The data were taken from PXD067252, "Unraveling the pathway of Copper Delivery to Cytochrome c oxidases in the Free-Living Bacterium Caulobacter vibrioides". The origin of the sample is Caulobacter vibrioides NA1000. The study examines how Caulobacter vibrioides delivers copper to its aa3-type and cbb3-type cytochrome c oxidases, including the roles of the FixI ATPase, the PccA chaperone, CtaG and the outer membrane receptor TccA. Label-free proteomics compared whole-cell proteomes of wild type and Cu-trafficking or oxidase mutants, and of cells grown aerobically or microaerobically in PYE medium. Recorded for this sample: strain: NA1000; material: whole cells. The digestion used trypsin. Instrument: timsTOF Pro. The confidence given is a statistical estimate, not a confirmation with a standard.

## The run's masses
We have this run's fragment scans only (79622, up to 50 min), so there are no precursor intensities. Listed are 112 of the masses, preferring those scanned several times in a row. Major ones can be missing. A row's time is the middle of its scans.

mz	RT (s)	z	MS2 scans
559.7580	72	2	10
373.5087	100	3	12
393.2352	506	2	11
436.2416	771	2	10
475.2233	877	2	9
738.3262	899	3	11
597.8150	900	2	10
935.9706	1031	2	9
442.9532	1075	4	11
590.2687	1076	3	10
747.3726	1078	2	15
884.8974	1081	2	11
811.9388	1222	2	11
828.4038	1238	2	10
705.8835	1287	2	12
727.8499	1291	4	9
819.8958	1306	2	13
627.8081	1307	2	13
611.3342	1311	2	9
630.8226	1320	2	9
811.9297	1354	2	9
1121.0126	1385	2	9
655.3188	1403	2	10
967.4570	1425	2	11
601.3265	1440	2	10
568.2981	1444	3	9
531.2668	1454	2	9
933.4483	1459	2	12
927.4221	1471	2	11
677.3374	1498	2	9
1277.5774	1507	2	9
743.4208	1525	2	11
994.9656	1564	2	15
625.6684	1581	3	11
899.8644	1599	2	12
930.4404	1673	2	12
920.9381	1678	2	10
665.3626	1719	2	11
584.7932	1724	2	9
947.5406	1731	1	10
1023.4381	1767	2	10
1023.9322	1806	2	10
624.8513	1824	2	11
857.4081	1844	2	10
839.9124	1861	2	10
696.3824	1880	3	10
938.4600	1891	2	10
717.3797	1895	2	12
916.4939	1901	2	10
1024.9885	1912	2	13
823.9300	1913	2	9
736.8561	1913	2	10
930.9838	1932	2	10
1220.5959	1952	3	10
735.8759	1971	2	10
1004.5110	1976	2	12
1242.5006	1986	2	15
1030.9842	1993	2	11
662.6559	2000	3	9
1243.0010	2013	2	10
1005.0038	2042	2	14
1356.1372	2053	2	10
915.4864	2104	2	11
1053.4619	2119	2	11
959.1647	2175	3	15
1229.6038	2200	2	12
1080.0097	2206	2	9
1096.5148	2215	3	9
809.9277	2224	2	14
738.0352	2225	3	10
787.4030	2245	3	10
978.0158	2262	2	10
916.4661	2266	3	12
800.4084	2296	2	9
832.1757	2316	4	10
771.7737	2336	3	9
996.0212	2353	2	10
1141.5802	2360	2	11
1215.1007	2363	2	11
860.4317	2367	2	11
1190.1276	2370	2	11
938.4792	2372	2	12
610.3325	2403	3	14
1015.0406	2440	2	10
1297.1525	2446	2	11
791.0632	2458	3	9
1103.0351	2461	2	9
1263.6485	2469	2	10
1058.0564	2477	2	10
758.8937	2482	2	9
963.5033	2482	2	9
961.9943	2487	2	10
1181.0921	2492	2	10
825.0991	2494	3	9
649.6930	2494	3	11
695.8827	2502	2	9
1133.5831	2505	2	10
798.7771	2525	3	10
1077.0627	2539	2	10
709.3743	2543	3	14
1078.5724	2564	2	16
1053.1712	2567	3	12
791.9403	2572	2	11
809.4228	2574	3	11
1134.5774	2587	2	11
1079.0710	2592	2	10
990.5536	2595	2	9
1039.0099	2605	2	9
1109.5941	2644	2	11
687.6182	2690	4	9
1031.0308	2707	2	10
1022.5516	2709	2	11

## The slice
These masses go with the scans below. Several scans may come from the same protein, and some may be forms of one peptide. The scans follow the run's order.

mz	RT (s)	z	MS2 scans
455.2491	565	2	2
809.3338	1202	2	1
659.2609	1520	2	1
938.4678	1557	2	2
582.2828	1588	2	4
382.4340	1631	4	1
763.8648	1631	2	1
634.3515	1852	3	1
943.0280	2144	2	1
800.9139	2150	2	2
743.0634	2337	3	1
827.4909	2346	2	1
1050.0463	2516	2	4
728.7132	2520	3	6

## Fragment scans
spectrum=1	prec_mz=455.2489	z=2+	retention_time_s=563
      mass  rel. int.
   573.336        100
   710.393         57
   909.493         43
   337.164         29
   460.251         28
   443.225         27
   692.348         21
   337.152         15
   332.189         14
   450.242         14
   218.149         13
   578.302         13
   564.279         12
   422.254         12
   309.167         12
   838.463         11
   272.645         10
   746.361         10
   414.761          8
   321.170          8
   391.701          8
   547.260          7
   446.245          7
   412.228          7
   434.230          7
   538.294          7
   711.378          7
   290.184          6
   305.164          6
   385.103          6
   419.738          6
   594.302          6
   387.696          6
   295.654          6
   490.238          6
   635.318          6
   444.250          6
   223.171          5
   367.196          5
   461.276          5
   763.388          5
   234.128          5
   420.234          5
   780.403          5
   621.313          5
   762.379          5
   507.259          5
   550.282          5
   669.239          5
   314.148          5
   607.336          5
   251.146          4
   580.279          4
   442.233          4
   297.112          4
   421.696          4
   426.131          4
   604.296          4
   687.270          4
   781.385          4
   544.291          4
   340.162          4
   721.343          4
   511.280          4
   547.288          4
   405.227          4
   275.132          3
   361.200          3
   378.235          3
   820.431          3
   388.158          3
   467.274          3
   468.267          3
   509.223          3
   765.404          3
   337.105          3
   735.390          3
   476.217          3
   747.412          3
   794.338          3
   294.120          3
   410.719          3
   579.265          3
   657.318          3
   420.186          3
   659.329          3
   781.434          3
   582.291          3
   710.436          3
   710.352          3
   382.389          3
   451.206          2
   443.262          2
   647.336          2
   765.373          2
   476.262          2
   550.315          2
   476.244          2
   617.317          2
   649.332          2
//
Ion assignments: no ion series assigned
Peptide matches: no confident match

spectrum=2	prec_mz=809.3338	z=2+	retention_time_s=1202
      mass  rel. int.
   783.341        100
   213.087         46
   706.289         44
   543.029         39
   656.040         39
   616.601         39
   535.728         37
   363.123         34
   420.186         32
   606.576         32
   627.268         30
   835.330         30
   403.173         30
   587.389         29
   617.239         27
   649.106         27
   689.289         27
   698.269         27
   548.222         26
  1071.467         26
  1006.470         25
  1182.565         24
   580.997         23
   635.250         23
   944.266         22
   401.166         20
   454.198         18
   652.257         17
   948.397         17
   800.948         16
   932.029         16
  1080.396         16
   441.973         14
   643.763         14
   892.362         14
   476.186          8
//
Ion assignments: {"b(2)-H2O": 213.087, "b(4)-H2O": 401.166, "y(10)²⁺": 535.728, "b(5)": 548.222, "b(6)-H2O": 617.239, "b(6)": 635.250, "y(12)²⁺": 643.763, "b(7)": 706.289, "y(7)": 783.341, "b(8)": 835.330, "b(9)": 892.362}
Peptide matches:
* ETTSESAEGGEM(ox)FAR: 0.90

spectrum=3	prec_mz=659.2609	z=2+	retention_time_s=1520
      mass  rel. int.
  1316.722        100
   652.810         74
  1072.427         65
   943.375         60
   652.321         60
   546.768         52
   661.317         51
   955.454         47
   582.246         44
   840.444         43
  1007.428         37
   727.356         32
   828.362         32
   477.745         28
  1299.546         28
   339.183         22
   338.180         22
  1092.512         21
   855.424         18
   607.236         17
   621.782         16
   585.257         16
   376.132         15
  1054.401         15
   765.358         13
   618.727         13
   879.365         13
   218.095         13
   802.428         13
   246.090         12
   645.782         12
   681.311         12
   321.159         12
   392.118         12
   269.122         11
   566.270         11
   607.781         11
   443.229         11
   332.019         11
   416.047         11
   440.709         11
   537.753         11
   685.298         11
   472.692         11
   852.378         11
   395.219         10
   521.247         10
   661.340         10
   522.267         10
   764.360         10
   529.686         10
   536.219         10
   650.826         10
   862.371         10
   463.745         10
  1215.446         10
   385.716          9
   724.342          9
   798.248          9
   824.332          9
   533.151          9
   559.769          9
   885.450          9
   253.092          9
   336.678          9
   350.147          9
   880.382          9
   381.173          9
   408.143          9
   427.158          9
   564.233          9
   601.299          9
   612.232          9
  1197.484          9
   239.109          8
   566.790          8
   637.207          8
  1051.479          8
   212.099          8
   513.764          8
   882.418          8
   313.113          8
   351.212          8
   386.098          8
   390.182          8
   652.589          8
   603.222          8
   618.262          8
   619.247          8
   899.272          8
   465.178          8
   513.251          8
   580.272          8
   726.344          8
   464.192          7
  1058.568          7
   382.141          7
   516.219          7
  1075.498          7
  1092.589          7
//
Ion assignments: {"a(2)": 218.095, "b(2)": 246.090, "y(2)-NH3": 321.159, "y(2)": 338.180, "y(4)-H2O": 564.233, "y(4)": 582.246, "b(5)": 637.207, "y(5)": 681.311, "y(6)": 828.362, "y(7)": 943.375, "y(8)-H2O": 1054.401, "y(8)": 1072.427}
Peptide matches:
* NMQ(deam)DM(ox)VEDYR: 0.95

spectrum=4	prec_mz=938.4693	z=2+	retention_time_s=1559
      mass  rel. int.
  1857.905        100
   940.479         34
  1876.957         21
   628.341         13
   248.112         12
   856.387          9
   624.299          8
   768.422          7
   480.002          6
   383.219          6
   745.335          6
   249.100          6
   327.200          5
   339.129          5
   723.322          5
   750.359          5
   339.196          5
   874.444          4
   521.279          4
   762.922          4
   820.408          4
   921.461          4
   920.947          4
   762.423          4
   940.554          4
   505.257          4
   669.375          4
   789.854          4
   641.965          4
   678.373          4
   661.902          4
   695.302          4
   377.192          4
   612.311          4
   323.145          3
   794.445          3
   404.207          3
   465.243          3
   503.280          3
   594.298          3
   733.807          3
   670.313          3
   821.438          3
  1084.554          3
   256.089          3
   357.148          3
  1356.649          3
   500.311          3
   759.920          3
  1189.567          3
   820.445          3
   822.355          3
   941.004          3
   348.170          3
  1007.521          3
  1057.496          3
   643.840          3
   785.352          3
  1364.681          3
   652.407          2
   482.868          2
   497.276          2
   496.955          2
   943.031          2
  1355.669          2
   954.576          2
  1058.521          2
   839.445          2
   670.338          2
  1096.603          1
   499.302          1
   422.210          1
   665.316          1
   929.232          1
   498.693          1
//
Ion assignments: {"b(2)-H2O": 248.112, "b(2)-NH3": 249.100, "b(3)": 323.145, "y(3)": 383.219, "b(4)-H2O": 404.207, "b(4)": 422.210, "b(5)-H2O": 503.280, "b(5)": 521.279, "y(6)": 670.338, "y(7)": 785.352, "b(8)": 820.445, "y(8)": 856.387, "y(17)²⁺": 874.444, "b(9)": 921.461, "b(12)-NH3": 1189.567, "y(13)": 1355.669, "b(14)": 1364.681}
Peptide matches:
* QHGVVGEITVADASEAHR: 0.99

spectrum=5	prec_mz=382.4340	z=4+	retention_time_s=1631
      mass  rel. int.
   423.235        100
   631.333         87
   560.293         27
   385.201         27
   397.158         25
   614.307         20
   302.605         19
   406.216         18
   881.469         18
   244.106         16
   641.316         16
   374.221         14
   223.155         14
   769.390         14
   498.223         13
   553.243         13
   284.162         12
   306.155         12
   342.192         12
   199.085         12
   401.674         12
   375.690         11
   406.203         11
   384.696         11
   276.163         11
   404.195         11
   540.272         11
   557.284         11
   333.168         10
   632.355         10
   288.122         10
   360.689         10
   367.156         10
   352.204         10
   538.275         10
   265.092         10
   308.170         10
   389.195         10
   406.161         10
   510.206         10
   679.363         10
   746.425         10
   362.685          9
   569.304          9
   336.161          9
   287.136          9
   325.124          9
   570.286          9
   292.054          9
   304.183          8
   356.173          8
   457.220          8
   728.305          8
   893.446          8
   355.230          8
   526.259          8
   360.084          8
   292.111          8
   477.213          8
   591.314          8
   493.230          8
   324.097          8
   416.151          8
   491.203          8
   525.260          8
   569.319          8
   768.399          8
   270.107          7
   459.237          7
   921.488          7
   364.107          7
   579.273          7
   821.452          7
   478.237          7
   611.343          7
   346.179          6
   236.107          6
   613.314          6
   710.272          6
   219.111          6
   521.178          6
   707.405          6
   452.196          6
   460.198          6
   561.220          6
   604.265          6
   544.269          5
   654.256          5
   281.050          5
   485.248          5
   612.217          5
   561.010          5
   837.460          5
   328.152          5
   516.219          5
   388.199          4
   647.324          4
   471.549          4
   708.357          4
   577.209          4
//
Ion assignments: {"b(2)": 244.106, "y(2)": 276.163, "y(6)-H2O²⁺": 375.690, "y(6)²⁺": 384.696, "y(3)-NH3": 406.203, "y(3)": 423.235, "internal AHFT": 457.220, "internal HAHF": 493.230, "y(9)-H2O²⁺": 540.272, "y(4)": 560.293, "y(5)-H2O": 613.314, "y(5)-NH3": 614.307, "y(5)": 631.333, "y(6)": 768.399, "y(7)": 881.469}
Peptide matches:
* WGDADTLHAHFTR: 0.99

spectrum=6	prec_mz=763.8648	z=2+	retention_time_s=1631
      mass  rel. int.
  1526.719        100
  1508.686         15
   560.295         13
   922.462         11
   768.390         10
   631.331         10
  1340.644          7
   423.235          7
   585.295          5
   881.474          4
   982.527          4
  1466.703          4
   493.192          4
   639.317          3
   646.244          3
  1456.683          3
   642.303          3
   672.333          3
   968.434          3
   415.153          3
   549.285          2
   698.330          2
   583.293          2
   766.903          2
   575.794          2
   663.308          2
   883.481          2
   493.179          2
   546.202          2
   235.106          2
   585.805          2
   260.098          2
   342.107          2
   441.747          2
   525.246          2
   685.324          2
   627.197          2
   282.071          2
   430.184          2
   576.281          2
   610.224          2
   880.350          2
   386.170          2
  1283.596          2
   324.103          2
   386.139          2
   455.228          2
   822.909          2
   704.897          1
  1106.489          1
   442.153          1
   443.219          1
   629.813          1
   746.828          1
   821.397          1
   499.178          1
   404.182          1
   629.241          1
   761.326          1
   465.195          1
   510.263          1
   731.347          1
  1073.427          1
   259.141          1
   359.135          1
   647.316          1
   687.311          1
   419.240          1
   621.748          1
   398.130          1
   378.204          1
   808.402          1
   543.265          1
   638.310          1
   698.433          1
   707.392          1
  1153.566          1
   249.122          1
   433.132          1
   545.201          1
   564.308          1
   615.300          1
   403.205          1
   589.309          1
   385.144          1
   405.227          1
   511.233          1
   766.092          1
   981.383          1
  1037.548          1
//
Same neutral mass as scan 5, at another charge and at about the same time. The peaks in common include scan 5's y(3), y(4), y(5), y(6) and y(7).
Ion assignments: {"y(2)-NH3": 259.141, "b(3)": 359.135, "y(3)-H2O": 405.227, "y(3)": 423.235, "y(4)-NH3": 543.265, "b(5)": 545.201, "y(9)²⁺": 549.285, "y(4)": 560.295, "y(10)-H2O²⁺": 575.794, "y(10)-NH3²⁺": 576.281, "y(5)": 631.331, "y(11)²⁺": 642.303, "b(6)": 646.244, "y(6)": 768.390, "y(7)": 881.474, "y(8)": 982.527, "y(11)": 1283.596, "y(12)": 1340.644, "precursor": 1526.719}
Peptide matches:
* WGDADTLHAHFTR: 0.99
Further peaks fit a co-eluting peptide: AYEEITNC(cam)KPFR, charge 2, m/z 764.36; its peaks: b(2) 235.106, y(3) 419.240, b(4) 493.192, y(7) 922.462, y(11) 1456.683

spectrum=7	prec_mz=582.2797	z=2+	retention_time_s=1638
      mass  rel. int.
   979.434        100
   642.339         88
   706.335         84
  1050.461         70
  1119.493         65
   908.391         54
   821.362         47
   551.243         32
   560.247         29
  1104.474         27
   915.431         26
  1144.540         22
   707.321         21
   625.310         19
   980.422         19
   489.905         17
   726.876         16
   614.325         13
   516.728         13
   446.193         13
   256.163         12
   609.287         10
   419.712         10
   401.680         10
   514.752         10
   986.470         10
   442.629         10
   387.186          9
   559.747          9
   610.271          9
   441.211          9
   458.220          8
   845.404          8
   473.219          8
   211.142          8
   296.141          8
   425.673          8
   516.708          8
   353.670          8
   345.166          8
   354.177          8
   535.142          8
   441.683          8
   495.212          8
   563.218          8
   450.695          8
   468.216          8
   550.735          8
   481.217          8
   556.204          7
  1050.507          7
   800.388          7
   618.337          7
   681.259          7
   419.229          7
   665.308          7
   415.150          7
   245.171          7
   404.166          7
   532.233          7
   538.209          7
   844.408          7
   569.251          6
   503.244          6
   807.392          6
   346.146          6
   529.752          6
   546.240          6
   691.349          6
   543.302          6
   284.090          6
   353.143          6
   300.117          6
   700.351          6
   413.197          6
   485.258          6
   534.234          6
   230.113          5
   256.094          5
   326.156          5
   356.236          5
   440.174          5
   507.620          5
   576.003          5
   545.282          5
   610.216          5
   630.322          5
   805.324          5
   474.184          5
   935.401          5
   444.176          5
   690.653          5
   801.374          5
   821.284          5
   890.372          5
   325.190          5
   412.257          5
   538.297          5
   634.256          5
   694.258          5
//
Ion assignments: {"internal AAS": 230.113, "b(3)": 256.163, "internal SDP": 300.117, "b(4)-H2O": 325.190, "y(5)²⁺": 353.670, "y(7)-NH3²⁺": 446.193, "b(5)": 458.220, "y(8)-H2O²⁺": 481.217, "y(9)-H2O²⁺": 516.728, "y(4)-CH4SO": 545.282, "y(4)": 609.287, "y(5)-CH4SO": 642.339, "y(5)": 706.335, "y(6)": 821.362, "y(7)-H2O": 890.372, "y(7)": 908.391, "y(8)-CH4SO": 915.431, "y(8)": 979.434, "y(9)-CH4SO": 986.470, "y(9)": 1050.461}
Peptide matches:
* IAASDPTM(ox)WR: 0.99

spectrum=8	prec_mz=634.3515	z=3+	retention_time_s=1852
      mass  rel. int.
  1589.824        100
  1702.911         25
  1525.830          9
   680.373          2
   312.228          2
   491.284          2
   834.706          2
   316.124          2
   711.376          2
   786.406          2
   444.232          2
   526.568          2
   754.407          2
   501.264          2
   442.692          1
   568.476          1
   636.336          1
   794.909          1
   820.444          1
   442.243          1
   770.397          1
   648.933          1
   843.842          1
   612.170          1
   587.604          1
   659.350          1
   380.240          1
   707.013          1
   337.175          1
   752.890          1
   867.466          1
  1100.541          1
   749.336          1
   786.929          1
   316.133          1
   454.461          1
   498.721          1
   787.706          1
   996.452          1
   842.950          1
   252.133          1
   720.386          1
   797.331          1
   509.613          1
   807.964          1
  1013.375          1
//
Ion assignments: {"b(3)": 312.228, "internal PAM(ox)": 316.133, "internal PAM(ox)K": 444.232, "y(5)": 491.284, "y(14)²⁺": 711.376, "y(16)-H2O²⁺": 786.406, "y(8)": 820.444, "y(17)-H2O²⁺": 842.950, "y(16)-CH4SO": 1525.830, "y(16)": 1589.824, "y(17)": 1702.911}
Peptide matches:
* VVIPAM(ox)KPGATLTDVGSTK: 0.90

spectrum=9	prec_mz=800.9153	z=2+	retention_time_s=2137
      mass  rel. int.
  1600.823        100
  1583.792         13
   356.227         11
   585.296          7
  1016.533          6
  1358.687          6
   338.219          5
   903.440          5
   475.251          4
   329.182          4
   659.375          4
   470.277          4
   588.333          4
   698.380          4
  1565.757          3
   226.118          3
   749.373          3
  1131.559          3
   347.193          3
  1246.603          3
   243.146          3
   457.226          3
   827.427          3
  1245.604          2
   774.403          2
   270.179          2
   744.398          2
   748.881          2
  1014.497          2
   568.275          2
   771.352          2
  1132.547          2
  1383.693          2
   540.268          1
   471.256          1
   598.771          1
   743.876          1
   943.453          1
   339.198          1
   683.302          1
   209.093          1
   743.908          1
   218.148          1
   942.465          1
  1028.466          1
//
Ion assignments: {"y(2)": 218.148, "b(2)-NH3": 226.118, "b(2)": 243.146, "y(3)-H2O": 329.182, "b(3)-H2O": 338.219, "b(3)-NH3": 339.198, "y(3)": 347.193, "b(3)": 356.227, "b(4)": 470.277, "internal KLND": 471.256, "y(4)": 475.251, "b(5)-NH3": 568.275, "b(5)": 585.296, "y(5)": 588.333, "y(6)": 659.375, "b(6)": 698.380, "y(7)": 774.403, "b(7)": 827.427, "y(8)": 903.440, "b(8)": 942.465, "y(9)": 1016.533, "y(10)": 1131.559, "y(11)": 1245.604, "y(11) isotope": 1246.603, "y(12)": 1358.687, "b(12)": 1383.693, "precursor": 1600.823}
Peptide matches:
* NKLNDLEDALQQ(deam)AK: 0.90
* NKLNDLEDALQ(deam)QAK: 0.10
Too few site-determining ions to place the modification firmly.

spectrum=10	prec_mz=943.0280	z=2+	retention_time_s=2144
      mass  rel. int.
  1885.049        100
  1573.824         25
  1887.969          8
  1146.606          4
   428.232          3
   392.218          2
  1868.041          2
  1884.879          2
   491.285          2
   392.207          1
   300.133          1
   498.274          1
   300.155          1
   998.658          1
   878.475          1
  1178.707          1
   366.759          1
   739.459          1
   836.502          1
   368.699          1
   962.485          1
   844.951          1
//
Ion assignments: {"y(4)": 392.218, "internal PAMK": 428.232, "y(5)": 491.285, "b(7)": 739.459, "b(8)": 836.502, "y(12)": 1146.606, "b(12)": 1178.707, "y(16)": 1573.824, "precursor": 1885.049}
Peptide matches:
* VVIPAMKPGATLTDVGSTK: 0.90

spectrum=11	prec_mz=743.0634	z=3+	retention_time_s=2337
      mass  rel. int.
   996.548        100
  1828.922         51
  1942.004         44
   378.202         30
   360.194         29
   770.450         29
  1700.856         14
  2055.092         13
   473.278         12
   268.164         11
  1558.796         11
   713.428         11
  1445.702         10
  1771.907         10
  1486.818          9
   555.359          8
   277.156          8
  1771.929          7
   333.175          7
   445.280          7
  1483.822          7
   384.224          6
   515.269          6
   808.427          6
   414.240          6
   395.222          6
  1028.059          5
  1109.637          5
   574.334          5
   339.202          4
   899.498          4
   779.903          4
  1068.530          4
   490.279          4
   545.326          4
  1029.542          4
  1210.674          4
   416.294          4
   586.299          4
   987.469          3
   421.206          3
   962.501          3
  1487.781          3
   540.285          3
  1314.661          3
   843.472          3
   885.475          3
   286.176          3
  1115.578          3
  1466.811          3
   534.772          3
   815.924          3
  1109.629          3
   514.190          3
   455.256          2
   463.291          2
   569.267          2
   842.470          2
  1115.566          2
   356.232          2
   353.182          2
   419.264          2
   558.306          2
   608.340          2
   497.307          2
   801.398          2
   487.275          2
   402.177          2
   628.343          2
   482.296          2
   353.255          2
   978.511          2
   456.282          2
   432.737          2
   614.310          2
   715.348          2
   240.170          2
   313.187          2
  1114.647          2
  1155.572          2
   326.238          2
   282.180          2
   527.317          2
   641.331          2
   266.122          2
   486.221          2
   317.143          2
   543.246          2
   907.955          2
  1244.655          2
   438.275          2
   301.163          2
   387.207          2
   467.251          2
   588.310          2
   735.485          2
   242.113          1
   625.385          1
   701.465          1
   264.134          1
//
Ion assignments: {"b(3)-H2O": 268.164, "b(3)": 286.176, "internal IGAA": 313.187, "internal AALM": 387.207, "y(3)": 416.294, "b(5)-H2O": 438.275, "b(5)": 456.282, "b(6)": 527.317, "y(6)": 713.428, "y(14)²⁺": 779.903, "y(7)": 842.470, "y(19)-H2O²⁺": 962.501, "y(20)²⁺": 1028.059, "y(10)": 1115.566, "y(12)": 1314.661, "y(13)": 1445.702, "y(14)": 1558.796, "y(16)": 1700.856, "y(17)": 1771.907, "y(18)": 1828.922, "y(19)": 1942.004, "y(20)": 2055.092}
Peptide matches:
* ATIIGAAALMAQSGEEPAELRK: 0.98
Further peaks fit a co-eluting peptide: LYTLPEPVTLNAR, charge 2, m/z 743.92; its peaks: b(2) 277.156, b(3) 378.202, y(5) 574.334, y(7) 770.450, y(8) 899.498, y(9) 996.548, y(10) 1109.629, y(11) 1210.674

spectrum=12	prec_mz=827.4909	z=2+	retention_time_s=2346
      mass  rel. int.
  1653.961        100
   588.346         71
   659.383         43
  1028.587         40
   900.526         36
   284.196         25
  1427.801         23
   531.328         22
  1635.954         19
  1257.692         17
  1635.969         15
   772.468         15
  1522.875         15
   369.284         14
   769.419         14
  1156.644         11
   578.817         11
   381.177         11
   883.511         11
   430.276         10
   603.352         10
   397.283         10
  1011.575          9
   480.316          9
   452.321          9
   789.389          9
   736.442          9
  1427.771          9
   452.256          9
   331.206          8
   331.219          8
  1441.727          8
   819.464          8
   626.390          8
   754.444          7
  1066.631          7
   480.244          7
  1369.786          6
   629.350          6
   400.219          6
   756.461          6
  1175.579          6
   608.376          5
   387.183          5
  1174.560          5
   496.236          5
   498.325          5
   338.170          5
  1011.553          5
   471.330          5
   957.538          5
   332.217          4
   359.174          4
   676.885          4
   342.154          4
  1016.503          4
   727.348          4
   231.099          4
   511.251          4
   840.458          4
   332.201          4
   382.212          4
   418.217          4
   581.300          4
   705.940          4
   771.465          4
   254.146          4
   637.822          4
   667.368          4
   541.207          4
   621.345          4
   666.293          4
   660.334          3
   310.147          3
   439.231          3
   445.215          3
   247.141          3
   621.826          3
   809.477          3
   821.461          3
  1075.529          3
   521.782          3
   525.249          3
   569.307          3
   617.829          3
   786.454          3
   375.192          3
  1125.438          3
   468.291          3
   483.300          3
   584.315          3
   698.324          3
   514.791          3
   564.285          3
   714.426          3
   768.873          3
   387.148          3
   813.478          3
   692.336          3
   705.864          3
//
Ion assignments: {"b(3)": 284.196, "y(3)": 331.206, "a(4)": 369.284, "b(4)": 397.283, "internal GLTQ": 400.219, "y(4)": 430.276, "b(5)-H2O": 480.316, "b(5)": 498.325, "y(10)²⁺": 514.791, "y(5)": 531.328, "y(11)²⁺": 578.817, "y(6)": 588.346, "b(6)-H2O": 608.376, "b(6)": 626.390, "y(12)²⁺": 629.350, "y(7)": 659.383, "y(13)-H2O²⁺": 676.885, "b(7)-H2O": 736.442, "b(7)": 754.444, "y(8)": 772.468, "y(9)-NH3": 883.511, "y(9)": 900.526, "y(10)-NH3": 1011.553, "y(10)": 1028.587, "b(10)": 1066.631, "y(11)": 1156.644, "y(12)": 1257.692, "y(14)": 1427.801, "y(15)-H2O": 1522.875, "precursor": 1653.961}
Peptide matches:
* LLGLTQQQLAGTVGVR: 0.99

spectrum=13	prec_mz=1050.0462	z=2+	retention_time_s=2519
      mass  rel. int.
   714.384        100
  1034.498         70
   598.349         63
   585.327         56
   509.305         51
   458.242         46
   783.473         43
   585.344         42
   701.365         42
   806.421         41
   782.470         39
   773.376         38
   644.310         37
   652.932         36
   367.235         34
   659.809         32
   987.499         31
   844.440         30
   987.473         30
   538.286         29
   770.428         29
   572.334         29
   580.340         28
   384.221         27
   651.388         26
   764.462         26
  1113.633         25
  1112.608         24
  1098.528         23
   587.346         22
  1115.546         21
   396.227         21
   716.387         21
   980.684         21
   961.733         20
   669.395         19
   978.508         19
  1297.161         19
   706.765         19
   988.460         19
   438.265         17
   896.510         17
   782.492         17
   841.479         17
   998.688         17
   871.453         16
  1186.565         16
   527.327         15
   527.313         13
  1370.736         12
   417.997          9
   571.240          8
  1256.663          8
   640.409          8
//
Relative to scan 11, the neutral mass is about 128.09 Da lighter. Shared peaks include that scan's b(6). Moved by the same mass: that scan's y(6) to 585.344 (y(5) here), y(7) to 714.384 (y(6) here), y(10) to 987.473 (y(9) here), y(12) to 1186.565 (y(11) here).
Ion assignments: {"b(5)-H2O": 438.265, "b(6)-H2O": 509.305, "b(6)": 527.313, "b(7)-H2O": 580.340, "y(5)": 585.344, "b(7)": 598.349, "b(8)-H2O": 651.388, "b(8)": 669.395, "y(6)": 714.384, "b(9)-H2O": 764.462, "b(9)": 782.470, "y(9)": 987.473, "y(10)-NH3": 1098.528, "b(12)": 1112.608, "y(10)": 1115.546, "y(11)": 1186.565, "b(14)": 1256.663}
Peptide matches:
* ATIIGAAALMAQSGEEPAELR: 0.99

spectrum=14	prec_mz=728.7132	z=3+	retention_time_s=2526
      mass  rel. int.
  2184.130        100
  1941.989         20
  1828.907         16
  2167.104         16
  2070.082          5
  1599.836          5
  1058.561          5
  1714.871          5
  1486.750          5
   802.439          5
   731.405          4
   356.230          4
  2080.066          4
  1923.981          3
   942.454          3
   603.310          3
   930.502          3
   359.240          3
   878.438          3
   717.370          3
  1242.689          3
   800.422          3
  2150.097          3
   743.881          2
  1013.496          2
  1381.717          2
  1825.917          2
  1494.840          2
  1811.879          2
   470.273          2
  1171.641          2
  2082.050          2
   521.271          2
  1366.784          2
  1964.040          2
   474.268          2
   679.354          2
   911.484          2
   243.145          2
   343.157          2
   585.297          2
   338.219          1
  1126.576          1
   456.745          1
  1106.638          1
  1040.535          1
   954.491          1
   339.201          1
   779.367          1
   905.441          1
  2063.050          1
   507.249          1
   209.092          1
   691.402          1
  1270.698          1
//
Relative to scan 9, the neutral mass is about 583.30 Da heavier. The peaks in common include that scan's b(2), b(3), b(4), b(5) and b(8). Shifted by that mass: that scan's y(3) to 930.502 (y(8) here), y(4) to 1058.561 (y(9) here), y(5) to 1171.641 (y(10) here), y(6) to 1242.689 (y(11) here), y(8) to 1486.750 (y(13) here).
Ion assignments: {"b(2)": 243.145, "b(3)-H2O": 338.219, "b(3)-NH3": 339.201, "b(3)": 356.230, "y(3)": 359.240, "y(8)-H2O²⁺": 456.745, "b(4)": 470.273, "y(4)": 474.268, "b(9)²⁺": 507.249, "y(9)-NH3²⁺": 521.271, "b(5)": 585.297, "y(5)": 603.310, "y(12)²⁺": 679.354, "y(6)": 731.405, "y(13)²⁺": 743.881, "y(14)²⁺": 800.422, "y(7)": 802.439, "y(8)": 930.502, "b(8)": 942.454, "b(9)": 1013.496, "y(9)": 1058.561, "b(10)": 1126.576, "y(10)": 1171.641, "y(11)": 1242.689, "y(13)": 1486.750, "y(14)": 1599.836, "y(15)": 1714.871, "y(16)-NH3": 1811.879, "y(16)": 1828.907, "y(17)-H2O": 1923.981, "y(17)": 1941.989, "y(18)": 2070.082, "precursor": 2184.130}
Peptide matches:
* NKLNDLEDALQQAKEDLAR: 0.99

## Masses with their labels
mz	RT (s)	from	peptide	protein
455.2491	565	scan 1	unknown	-
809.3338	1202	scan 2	ETTSESAEGGEM(ox)FAR	staR
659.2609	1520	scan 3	NMQ(deam)DM(ox)VEDYR	KRT1 of Homo sapiens (or a close relative), a contaminant
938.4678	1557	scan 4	QHGVVGEITVADASEAHR	prephenate dehydrogenase (A0A0H3CA35)
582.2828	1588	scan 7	IAASDPTM(ox)WR	prephenate dehydrogenase (A0A0H3CA35)
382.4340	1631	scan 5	WGDADTLHAHFTR	prephenate dehydrogenase (A0A0H3CA35)
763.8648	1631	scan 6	WGDADTLHAHFTR	prephenate dehydrogenase (A0A0H3CA35)
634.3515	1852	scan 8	VVIPAM(ox)KPGATLTDVGSTK	prephenate dehydrogenase (A0A0H3CA35)
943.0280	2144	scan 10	VVIPAMKPGATLTDVGSTK	prephenate dehydrogenase (A0A0H3CA35)
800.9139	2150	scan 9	NKLNDLEDALQQ(deam)AK (site uncertain)	KRT1 of Homo sapiens (or a close relative), a contaminant
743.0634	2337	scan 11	ATIIGAAALMAQSGEEPAELRK	proC
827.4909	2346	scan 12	LLGLTQQQLAGTVGVR	staR
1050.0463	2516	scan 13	ATIIGAAALMAQSGEEPAELR	proC
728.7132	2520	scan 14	NKLNDLEDALQQAKEDLAR	KRT1 of Homo sapiens (or a close relative), a contaminant

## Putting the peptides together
- Scans 2 and 12: 2 peptides of Transcriptional regulator of stalk biogenesis staR (staR, A0A0H3C9J9). These scans cover residues 22-37 and 80-94 of its 131 residues.
- Scans 3, 9 and 14: 3 peptides of Keratin, type II cytoskeletal 1 (KRT1, P04264, Homo sapiens), a common contaminant. These scans cover residues 258-267 and 442-460 of its 644 residues.
- Scans 4, 5, 6, 7, 8 and 10: 4 peptides of prephenate dehydrogenase (CCNA_02307, A0A0H3CA35). These scans cover residues 29-46, 87-105, 234-243 and 273-285 of its 312 residues.
- Scans 11 and 13: 2 peptides of Pyrroline-5-carboxylate reductase (proC, A0A0H3C3Y5). These scans cover residues 197-218 of its 260 residues.